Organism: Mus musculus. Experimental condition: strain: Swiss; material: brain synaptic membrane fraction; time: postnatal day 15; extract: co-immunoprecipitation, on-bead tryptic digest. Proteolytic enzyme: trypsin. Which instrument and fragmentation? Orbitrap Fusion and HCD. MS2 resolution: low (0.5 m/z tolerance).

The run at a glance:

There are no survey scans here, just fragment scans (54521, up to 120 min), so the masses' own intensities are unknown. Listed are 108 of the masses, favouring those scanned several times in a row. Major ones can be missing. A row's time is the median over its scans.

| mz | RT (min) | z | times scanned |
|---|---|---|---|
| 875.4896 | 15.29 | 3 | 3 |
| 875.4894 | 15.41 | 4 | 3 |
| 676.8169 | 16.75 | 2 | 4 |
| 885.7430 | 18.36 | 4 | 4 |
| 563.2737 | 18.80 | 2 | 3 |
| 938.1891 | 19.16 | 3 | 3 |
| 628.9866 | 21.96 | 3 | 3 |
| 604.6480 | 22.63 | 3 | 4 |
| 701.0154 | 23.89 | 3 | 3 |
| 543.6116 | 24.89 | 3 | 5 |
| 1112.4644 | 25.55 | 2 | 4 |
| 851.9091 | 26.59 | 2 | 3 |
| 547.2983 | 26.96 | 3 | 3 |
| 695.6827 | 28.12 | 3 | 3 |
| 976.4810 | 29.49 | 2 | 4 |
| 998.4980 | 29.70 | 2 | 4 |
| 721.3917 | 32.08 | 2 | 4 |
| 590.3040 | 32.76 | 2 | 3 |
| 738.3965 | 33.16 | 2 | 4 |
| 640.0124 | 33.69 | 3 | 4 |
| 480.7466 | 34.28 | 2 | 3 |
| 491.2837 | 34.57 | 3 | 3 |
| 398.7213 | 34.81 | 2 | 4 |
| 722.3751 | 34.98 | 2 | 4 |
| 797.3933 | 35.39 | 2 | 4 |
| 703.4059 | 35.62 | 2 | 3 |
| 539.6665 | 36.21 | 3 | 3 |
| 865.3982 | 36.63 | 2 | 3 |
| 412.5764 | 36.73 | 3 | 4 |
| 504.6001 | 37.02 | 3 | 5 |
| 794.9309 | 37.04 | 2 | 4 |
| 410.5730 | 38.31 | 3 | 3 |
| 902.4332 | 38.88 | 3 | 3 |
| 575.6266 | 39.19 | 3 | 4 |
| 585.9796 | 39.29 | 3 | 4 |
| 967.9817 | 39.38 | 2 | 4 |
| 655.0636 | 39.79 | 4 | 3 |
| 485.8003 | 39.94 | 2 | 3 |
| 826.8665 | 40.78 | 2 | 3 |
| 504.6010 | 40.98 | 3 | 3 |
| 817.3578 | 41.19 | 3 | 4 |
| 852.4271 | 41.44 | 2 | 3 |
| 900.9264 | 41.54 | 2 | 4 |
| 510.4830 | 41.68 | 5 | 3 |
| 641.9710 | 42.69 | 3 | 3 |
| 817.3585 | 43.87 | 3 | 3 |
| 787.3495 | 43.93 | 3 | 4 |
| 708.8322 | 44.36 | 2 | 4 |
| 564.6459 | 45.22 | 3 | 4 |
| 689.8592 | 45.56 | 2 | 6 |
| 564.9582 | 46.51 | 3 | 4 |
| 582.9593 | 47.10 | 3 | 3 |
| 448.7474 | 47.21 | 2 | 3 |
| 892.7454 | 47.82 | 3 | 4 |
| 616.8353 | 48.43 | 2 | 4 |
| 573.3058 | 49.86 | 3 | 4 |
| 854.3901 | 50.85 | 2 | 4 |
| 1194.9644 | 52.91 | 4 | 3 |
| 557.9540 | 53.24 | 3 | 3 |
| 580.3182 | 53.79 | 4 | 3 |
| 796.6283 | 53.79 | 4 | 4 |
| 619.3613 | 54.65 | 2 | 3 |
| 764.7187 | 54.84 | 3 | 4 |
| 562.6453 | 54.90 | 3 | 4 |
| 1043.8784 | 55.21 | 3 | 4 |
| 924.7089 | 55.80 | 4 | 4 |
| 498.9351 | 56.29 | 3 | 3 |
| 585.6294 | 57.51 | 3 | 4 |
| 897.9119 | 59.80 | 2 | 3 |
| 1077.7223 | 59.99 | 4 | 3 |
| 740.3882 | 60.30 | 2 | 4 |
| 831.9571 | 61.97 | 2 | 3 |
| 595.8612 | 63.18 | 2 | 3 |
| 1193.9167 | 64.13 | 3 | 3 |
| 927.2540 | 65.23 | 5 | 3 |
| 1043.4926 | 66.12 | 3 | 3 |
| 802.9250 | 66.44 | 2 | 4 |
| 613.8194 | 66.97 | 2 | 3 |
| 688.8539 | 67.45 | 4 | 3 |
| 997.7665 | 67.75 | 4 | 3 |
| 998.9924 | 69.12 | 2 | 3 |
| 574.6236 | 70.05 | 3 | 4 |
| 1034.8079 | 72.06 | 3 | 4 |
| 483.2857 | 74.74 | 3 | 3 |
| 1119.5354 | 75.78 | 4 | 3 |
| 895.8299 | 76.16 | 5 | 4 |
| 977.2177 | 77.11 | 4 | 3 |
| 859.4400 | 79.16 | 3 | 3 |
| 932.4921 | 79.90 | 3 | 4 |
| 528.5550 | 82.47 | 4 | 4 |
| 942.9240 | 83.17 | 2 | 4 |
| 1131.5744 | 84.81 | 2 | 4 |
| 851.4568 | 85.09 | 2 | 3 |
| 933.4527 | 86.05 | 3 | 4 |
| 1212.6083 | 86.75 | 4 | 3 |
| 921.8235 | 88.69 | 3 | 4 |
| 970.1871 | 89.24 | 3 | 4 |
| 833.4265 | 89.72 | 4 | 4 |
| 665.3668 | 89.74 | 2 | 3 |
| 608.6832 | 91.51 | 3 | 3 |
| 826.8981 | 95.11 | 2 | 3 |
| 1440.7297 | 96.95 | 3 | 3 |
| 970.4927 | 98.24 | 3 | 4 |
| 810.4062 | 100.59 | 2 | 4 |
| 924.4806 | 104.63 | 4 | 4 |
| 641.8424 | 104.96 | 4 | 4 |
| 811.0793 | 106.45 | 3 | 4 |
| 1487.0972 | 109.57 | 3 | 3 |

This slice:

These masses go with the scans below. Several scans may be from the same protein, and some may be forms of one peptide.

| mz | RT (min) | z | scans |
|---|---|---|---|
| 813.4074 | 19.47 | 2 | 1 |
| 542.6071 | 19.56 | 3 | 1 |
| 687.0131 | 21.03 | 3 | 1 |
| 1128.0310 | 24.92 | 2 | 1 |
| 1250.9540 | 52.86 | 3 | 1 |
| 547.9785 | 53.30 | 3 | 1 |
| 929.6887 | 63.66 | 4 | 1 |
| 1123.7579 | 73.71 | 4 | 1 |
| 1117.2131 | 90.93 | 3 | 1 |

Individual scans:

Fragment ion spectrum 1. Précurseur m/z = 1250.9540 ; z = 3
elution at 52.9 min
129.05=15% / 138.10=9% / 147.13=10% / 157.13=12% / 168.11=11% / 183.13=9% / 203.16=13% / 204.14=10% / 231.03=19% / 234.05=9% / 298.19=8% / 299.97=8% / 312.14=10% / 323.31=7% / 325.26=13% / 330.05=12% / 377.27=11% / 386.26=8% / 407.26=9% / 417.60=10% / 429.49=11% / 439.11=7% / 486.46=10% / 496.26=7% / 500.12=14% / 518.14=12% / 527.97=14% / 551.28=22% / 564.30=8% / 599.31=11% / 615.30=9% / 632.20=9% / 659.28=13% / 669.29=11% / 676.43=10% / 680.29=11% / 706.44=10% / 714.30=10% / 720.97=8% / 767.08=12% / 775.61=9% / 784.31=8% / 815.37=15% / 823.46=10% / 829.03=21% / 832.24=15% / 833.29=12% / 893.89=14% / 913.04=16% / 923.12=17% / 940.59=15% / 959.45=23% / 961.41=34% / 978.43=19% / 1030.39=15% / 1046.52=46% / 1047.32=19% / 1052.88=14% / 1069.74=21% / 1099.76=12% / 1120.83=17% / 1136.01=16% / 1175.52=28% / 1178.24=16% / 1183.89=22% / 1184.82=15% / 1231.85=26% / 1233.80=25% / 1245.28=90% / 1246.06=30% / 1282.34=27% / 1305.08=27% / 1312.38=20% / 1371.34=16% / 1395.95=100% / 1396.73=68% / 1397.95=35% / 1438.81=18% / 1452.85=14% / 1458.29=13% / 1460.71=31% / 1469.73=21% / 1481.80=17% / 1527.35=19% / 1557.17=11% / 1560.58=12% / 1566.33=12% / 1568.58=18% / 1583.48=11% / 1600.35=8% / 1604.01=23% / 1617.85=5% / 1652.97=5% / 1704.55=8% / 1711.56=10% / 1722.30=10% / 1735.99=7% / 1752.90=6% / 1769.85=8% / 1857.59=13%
Best hit: TEVSEANTEPEPVKPEGLVVNGKEEEPSVEEALSK, highly likely, 90%
From: Beta-adducin (Add2, Q9QYB8)
Fragment assignments: y(1) at 147.13, y(2) at 234.05, y(6) at 676.43, y(7) at 775.61, y(9) at 959.45, y(21) 2+ at 1120.83, y(26) 2+ at 1395.95, y(27) 2+ at 1460.71, y(32) 2+ at 1711.56, b(2) at 231.03, b(3) at 330.05, b(8) at 832.24, b(9) at 961.41, y(1)-H2O at 129.05, y(6)-NH3 at 659.28, b(3)-H2O at 312.14, b(6)-H2O at 599.31, b(7)-NH3 at 714.30, b(8)-NH3 at 815.37, a(2) at 203.16, a(10) at 1030.39, y(15) 2+ or y(23) 3+ at 823.46, precursor-H2O 3+ at 1245.28

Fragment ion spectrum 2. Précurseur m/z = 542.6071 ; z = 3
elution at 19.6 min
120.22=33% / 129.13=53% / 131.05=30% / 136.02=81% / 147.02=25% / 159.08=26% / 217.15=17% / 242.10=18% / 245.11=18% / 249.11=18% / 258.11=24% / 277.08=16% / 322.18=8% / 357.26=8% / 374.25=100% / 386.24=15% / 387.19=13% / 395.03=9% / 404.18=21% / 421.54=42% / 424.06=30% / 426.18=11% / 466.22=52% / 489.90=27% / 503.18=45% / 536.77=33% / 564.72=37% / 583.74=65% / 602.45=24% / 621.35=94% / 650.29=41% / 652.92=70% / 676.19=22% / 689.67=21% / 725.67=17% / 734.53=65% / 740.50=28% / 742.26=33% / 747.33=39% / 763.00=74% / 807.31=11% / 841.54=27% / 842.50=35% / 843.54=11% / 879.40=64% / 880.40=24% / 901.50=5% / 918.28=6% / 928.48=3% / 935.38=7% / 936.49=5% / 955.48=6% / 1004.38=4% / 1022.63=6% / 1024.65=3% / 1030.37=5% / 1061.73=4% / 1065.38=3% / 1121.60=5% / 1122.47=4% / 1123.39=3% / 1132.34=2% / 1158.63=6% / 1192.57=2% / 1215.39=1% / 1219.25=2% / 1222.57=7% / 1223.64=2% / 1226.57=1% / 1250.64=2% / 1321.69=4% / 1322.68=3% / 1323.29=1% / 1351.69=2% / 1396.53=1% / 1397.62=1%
Best hit: TGYTYRHPFVQEK, almost certain, 99%
From: Beta-adducin (Add2, Q9QYB8)
Fragment assignments: y(1) at 147.02, y(3) at 404.18, y(4) at 503.18, y(5) at 650.29, y(6) at 747.33, y(6) 2+ at 374.25, y(9) 2+ at 602.45, y(10) 2+ at 652.92, y(11) 2+ at 734.53, y(11) 3+ at 489.90, y(12) 2+ at 763.00, b(2) at 159.08, b(3) at 322.18, b(6) at 742.26, b(7) at 879.40, b(10) at 1222.57, b(11) 2+ at 676.19, b(12) 2+ at 740.50, y(1)-H2O at 129.13, y(2)-H2O at 258.11, y(3)-H2O at 386.24, a(2) at 131.05, precursor-H2O 3+ at 536.77, imm F at 120.22, imm Y at 136.02, b(7) isotope at 880.40, b(10) isotope at 1223.64

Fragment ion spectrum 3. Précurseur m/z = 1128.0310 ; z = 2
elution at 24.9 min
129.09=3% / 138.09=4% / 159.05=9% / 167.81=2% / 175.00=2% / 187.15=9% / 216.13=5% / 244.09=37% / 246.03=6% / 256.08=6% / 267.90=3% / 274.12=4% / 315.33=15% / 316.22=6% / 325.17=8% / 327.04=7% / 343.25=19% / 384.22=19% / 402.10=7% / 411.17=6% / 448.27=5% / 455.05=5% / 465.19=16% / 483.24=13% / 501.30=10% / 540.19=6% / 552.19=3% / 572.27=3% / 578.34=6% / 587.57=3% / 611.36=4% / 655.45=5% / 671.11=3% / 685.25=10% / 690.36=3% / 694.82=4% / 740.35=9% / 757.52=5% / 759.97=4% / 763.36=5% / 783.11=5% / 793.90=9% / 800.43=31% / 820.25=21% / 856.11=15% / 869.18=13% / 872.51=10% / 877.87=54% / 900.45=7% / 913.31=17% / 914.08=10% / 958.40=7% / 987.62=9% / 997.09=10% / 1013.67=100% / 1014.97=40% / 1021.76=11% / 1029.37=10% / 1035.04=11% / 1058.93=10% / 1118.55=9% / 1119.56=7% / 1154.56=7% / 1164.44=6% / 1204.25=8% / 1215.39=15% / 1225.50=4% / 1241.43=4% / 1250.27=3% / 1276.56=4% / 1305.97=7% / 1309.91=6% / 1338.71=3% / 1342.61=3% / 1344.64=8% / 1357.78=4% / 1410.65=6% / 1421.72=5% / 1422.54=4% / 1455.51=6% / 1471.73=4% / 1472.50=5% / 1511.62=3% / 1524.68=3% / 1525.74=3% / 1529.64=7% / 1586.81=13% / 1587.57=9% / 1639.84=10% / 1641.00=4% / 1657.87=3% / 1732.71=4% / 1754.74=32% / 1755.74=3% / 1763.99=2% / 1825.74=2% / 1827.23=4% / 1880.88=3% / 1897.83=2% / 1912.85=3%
Best hit: SVGVSAPAGGQEAEGSAPTRSQDP, almost certain, 99%
From: Megakaryocyte-associated tyrosine-protein kinase (Matk, P41242)
Fragment assignments: y(7) at 800.43, y(9) at 958.40, y(12) at 1215.39, y(13) at 1344.64, y(15) at 1529.64, y(16) at 1586.81, y(16) 2+ at 793.90, y(17) at 1657.87, y(18) at 1754.74, y(18) 2+ at 877.87, y(19) at 1825.74, y(19) 2+ at 913.31, y(20) at 1912.85, y(22) 2+ at 1035.04, b(2) at 187.15, b(3) at 244.09, b(4) at 343.25, b(6) at 501.30, y(6)-H2O at 685.25, y(15)-H2O at 1511.62, y(17)-H2O at 1639.84, y(18)-H2O 2+ at 869.18, b(4)-H2O at 325.17, b(6)-H2O at 483.24, a(2) at 159.05, a(3) at 216.13, a(4) at 315.33, y(17)-H2O isotope at 1641.00, y(18) isotope at 1755.74

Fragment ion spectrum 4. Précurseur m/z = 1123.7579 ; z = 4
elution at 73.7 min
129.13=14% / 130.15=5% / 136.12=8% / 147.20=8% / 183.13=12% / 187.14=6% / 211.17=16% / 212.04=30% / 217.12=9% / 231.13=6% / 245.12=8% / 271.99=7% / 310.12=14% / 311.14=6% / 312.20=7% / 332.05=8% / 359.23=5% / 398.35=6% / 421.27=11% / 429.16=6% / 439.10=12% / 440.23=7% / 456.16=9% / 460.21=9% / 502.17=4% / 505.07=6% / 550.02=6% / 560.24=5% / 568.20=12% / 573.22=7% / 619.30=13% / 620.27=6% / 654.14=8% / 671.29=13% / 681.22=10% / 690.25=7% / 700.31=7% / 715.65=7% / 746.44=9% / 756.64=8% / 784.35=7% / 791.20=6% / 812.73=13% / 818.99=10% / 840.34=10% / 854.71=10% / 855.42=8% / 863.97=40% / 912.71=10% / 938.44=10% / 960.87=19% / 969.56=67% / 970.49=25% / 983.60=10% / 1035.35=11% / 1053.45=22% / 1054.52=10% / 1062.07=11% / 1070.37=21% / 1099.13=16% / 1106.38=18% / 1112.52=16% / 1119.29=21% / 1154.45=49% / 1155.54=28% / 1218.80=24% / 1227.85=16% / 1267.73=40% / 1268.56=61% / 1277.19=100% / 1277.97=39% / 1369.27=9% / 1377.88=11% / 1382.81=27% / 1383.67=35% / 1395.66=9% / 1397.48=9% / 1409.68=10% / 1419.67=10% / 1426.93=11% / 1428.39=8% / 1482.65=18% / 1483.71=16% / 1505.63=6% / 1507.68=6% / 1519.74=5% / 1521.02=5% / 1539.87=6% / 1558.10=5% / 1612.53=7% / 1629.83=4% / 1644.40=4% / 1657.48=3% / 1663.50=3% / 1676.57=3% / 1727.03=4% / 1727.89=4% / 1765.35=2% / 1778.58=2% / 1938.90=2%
Best hit: SPSTESQLMSKGDADTKDESEETVPN(deam)PFSQLTDQELEEYK selected as M+1, more likely than not, 70%; alternatively SPSTESQLMSKGDADTKDESEETVPNPFSQLTDQELEEYK selected as M+2, less likely, 15%
Deamidation and a 13C precursor both add about 1 Da.
From: Beta-adducin (Add2, Q9QYB8)
Fragment assignments for the leading candidate: y(1) at 147.20, y(2) at 310.12, y(3) at 439.10, y(4) at 568.20, y(5) at 681.22, y(7) at 938.44, y(8) at 1053.45, y(9) at 1154.45, y(10) at 1267.73, y(11) at 1395.66, y(12) at 1482.65, y(14) 2+ at 863.97, y(16) at 1938.90, b(3) at 271.99, b(5) at 502.17, b(21) 2+ at 1112.52, b(24) 2+ at 1277.19, b(28) 2+ at 1505.63, y(1)-H2O at 129.13, y(8)-H2O at 1035.35, b(7)-NH3 at 700.31, b(29)-H2O 2+ at 1539.87, b(23) 2+ or b(34) 3+ at 1227.85, b(14) or y(24)-H2O 2+ at 1419.67, precursor-H2O 4+ at 1119.29, imm Y at 136.12, y(8) isotope at 1054.52, y(9) isotope at 1155.54, y(12) isotope at 1483.71

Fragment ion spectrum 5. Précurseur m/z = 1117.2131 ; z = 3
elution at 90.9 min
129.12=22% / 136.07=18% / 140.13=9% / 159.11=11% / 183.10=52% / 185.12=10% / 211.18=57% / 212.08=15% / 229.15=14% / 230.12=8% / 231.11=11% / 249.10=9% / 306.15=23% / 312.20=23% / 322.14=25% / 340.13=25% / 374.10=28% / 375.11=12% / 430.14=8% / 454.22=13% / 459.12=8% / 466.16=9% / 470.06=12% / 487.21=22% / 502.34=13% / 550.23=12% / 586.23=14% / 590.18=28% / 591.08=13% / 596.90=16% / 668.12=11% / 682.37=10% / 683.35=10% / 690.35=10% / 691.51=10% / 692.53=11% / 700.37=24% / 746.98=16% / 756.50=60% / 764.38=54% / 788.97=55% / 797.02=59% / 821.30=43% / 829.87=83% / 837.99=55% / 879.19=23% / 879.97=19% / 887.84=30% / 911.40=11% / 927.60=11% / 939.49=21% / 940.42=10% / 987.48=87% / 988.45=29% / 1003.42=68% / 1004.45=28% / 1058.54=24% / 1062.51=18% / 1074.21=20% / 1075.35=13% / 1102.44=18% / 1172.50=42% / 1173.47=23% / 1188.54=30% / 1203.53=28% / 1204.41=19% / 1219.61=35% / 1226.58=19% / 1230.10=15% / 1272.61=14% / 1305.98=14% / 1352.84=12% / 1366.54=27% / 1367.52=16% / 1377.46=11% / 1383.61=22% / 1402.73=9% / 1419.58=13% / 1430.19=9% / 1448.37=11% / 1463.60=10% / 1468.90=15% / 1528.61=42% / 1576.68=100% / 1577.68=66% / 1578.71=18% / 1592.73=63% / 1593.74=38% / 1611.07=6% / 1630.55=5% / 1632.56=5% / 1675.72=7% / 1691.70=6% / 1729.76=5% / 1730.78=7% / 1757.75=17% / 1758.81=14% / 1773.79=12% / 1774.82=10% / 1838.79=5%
Best hit: SSSGMPIRIENPNQFVPLYTDPQEVLDM(ox)R, highly likely, 85%
From: Beta-adducin (Add2, Q9QYB8)
Fragment assignments: y(2) at 322.14, y(4) at 550.23, y(8) at 1003.42, y(8) 2+ at 502.34, y(10) at 1219.61, y(13) at 1592.73, y(13) 2+ at 797.02, y(14) at 1691.70, y(15) at 1838.79, b(10) at 1058.54, b(11) at 1172.50, b(13) at 1383.61, b(13) 2+ at 692.53, b(14) 2+ at 756.50, b(15) 2+ at 829.87, b(16) at 1757.75, b(13)-NH3 at 1366.54, b(26)-H2O 2+ at 1448.37, a(16) at 1729.76, imm Y at 136.07, y(8) isotope at 1004.45, b(11) isotope at 1173.47, b(13)-NH3 isotope at 1367.52, y(13) isotope at 1593.74, b(16) isotope at 1758.81

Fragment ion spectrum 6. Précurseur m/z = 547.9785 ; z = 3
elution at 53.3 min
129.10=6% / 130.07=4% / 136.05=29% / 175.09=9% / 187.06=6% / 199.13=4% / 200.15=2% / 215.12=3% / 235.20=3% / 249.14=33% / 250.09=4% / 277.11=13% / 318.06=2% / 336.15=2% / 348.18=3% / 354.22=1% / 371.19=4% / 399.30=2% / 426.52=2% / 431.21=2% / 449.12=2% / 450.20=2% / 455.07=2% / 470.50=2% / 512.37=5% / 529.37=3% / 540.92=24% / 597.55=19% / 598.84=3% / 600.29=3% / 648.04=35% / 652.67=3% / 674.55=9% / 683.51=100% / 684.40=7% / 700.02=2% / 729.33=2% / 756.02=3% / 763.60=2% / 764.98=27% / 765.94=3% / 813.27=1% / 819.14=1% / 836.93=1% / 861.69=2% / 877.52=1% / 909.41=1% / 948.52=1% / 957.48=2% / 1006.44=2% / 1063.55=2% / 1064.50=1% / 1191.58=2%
Best hit: LYATLGPNWRVPVR, almost certain, 99%
From: Ras-specific guanine nucleotide-releasing factor RalGPS1 (Ralgps1, A2AR50)
Fragment assignments: y(1) at 175.09, y(3) at 371.19, y(8) 2+ at 512.37, y(9) 2+ at 540.92, y(10) 2+ at 597.55, y(11) 2+ at 648.04, y(12) 2+ at 683.51, y(13) 2+ at 764.98, b(2) at 277.11, b(3) at 348.18, y(9)-NH3 at 1063.55, y(12)-H2O 2+ at 674.55, y(13)-H2O 2+ at 756.02, b(4)-H2O at 431.21, a(2) at 249.14, imm Y at 136.05, y(9)-NH3 isotope at 1064.50

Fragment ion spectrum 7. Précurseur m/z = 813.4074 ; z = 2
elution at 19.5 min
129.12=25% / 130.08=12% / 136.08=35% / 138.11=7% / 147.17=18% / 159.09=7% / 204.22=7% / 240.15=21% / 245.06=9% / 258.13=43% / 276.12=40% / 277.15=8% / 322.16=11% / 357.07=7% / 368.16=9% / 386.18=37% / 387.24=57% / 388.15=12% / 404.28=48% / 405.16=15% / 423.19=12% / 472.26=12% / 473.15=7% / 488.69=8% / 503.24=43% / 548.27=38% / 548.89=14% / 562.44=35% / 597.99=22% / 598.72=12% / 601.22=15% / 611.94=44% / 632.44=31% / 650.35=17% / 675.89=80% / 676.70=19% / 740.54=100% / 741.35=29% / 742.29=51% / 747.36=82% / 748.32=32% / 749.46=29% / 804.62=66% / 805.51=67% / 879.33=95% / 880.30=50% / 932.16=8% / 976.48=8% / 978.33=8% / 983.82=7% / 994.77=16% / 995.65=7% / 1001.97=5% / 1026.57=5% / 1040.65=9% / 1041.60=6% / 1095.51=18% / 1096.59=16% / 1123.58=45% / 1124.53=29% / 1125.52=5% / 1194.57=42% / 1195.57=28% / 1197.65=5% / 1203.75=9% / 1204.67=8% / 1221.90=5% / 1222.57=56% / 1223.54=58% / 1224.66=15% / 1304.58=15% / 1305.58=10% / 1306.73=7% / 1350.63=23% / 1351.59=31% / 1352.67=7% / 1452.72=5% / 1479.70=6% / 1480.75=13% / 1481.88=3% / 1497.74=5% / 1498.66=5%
The same neutral mass as scan 2, at another charge and at about the same time. The peaks in common include that scan's b(10), b(11) 2+, b(12) 2+, y(1), y(3), y(4), y(5) and y(6).
Best hit: TGYTYRHPFVQEK, almost certain, 99%
From: Beta-adducin (Add2, Q9QYB8)
Fragment assignments: y(1) at 147.17, y(2) at 276.12, y(3) at 404.28, y(4) at 503.24, y(5) at 650.35, y(6) at 747.36, y(8) at 1040.65, y(9) at 1203.75, y(10) at 1304.58, b(2) at 159.09, b(3) at 322.16, b(4) at 423.19, b(6) at 742.29, b(7) at 879.33, b(8) at 976.48, b(8) 2+ at 488.69, b(9) at 1123.58, b(9) 2+ at 562.44, b(10) at 1222.57, b(10) 2+ at 611.94, b(11) at 1350.63, b(11) 2+ at 675.89, b(12) at 1479.70, b(12) 2+ at 740.54, y(1)-H2O at 129.12, y(2)-H2O at 258.13, y(3)-H2O at 386.18, a(9) at 1095.51, precursor-H2O 2+ at 804.62, imm Y at 136.08, y(6) isotope at 748.32, b(7) isotope at 880.30, y(8) isotope at 1041.60, b(9) isotope at 1124.53, y(9) isotope at 1204.67, y(10) isotope at 1305.58

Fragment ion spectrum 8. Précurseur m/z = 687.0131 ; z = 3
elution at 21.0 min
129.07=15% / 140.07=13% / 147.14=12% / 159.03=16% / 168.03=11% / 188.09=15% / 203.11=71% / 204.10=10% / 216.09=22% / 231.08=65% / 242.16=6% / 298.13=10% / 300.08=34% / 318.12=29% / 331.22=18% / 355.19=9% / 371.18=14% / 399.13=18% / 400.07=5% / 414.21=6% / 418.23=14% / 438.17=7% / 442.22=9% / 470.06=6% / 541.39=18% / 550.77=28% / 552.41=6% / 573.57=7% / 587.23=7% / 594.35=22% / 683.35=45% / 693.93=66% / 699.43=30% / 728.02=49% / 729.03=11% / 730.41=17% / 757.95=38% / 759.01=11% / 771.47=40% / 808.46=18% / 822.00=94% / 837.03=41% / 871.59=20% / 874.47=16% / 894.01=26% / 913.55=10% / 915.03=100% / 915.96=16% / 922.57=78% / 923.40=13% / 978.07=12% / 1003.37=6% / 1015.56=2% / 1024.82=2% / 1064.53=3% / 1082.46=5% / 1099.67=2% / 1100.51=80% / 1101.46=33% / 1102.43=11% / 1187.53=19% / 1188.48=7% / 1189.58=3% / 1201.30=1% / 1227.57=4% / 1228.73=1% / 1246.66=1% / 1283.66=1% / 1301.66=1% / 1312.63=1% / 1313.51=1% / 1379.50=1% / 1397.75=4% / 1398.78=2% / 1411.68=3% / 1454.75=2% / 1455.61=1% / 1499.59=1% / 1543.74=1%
Best hit: TESVTSGPLSPEGSPSKSPSK, almost certain, 99%
From: Beta-adducin (Add2, Q9QYB8)
Fragment assignments: y(1) at 147.14, y(3) at 331.22, y(4) at 418.23, y(7) at 730.41, y(9) at 874.47, y(10) at 1003.37, y(11) at 1100.51, y(11) 2+ at 550.77, y(12) at 1187.53, y(12) 2+ at 594.35, y(14) at 1397.75, y(14) 2+ at 699.43, y(15) at 1454.75, y(15) 2+ at 728.02, y(16) 2+ at 771.47, y(17) 2+ at 822.00, y(18) 2+ at 871.59, y(19) 2+ at 915.03, b(2) at 231.08, b(3) at 318.12, b(19) 2+ at 913.55, y(1)-H2O at 129.07, y(2)-H2O at 216.09, y(11)-H2O at 1082.46, b(3)-H2O at 300.08, b(4)-H2O at 399.13, b(6)-H2O at 587.23, a(2) at 203.11, b(4)-H2O isotope at 400.07, y(11) isotope at 1101.46, y(12) isotope at 1188.48, y(14) isotope at 1398.78, y(15) isotope at 1455.61

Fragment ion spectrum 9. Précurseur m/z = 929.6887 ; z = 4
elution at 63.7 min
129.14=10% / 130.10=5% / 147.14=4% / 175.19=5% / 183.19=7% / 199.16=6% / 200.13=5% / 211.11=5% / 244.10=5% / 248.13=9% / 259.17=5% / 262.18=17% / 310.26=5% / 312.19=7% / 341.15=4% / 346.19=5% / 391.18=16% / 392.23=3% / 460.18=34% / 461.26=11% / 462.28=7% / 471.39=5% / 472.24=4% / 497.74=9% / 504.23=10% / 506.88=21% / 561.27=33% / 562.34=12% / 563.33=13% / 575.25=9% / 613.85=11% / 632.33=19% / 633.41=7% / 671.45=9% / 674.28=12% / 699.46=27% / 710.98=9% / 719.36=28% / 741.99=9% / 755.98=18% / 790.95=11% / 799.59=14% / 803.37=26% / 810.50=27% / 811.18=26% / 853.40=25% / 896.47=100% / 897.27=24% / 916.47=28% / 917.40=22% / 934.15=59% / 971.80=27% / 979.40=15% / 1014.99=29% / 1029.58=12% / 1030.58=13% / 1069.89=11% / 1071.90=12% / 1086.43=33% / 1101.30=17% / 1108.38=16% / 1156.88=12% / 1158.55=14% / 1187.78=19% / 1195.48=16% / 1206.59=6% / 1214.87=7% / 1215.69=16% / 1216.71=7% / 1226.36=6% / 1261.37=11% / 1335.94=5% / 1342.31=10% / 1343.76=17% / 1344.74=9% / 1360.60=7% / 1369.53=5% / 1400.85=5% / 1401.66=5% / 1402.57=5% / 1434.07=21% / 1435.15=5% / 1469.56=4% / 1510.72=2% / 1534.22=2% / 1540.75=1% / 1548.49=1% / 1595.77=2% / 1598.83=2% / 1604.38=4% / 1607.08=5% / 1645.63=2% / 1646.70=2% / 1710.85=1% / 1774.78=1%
Best hit: RGLTHTSSTAITNGLSLGSSESSEFSEEMSAGLESR, almost certain, 99%
From: Ras-specific guanine nucleotide-releasing factor RalGPS1 (Ralgps1, A2AR50)
Fragment assignments: y(1) at 175.19, y(2) at 262.18, y(3) at 391.18, y(4) at 504.23, y(5) at 561.27, y(6) at 632.33, y(7) at 719.36, y(9) at 979.40, y(10) at 1108.38, y(11) at 1195.48, y(15) at 1645.63, y(16) at 1774.78, b(9) 2+ at 471.39, b(10) 2+ at 506.88, b(11) 2+ at 563.33, b(12) 2+ at 613.85, b(14) 2+ at 699.46, b(15) at 1510.72, b(15) 2+ at 755.98, b(16) 2+ at 799.59, b(17) at 1710.85, b(20) 2+ at 971.80, b(24) 2+ at 1187.78, b(25) 2+ at 1261.37, b(28) 2+ at 1434.07, b(32) 2+ at 1607.08, y(2)-H2O at 244.10, y(26)-H2O 2+ at 1343.76, b(3)-NH3 at 310.26, a(1) at 129.14, y(3) isotope at 392.23, y(5) isotope at 562.34, y(6) isotope at 633.41, y(15) isotope at 1646.70

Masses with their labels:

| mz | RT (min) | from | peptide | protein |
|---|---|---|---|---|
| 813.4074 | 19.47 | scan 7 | TGYTYRHPFVQEK | Add2 |
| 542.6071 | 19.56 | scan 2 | TGYTYRHPFVQEK | Add2 |
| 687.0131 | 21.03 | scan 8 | TESVTSGPLSPEGSPSKSPSK | Add2 |
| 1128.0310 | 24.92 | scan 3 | SVGVSAPAGGQEAEGSAPTRSQDP | Matk |
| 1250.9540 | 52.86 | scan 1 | TEVSEANTEPEPVKPEGLVVNGKEEEPSVEEALSK | Add2 |
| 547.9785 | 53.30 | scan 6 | LYATLGPNWRVPVR | Ralgps1 |
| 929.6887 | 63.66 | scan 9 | RGLTHTSSTAITNGLSLGSSESSEFSEEMSAGLESR | Ralgps1 |
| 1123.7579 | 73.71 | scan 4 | SPSTESQLMSKGDADTKDESEETVPN(deam)PFSQLTDQELEEYK selected as M+1 (uncertain) | Add2 |
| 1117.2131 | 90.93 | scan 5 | SSSGMPIRIENPNQFVPLYTDPQEVLDM(ox)R | Add2 |

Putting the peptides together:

- Scans 1, 2, 4, 5, 7 and 8: 5 peptides of Beta-adducin (Add2, Q9QYB8). These scans cover residues 379-391, 471-499, 530-569, 629-663 and 683-703 of its 725 residues.
- Scans 6 and 9: 2 peptides of Ras-specific guanine nucleotide-releasing factor RalGPS1 (Ralgps1, A2AR50). These scans cover residues 382-417 and 420-433 of its 585 residues.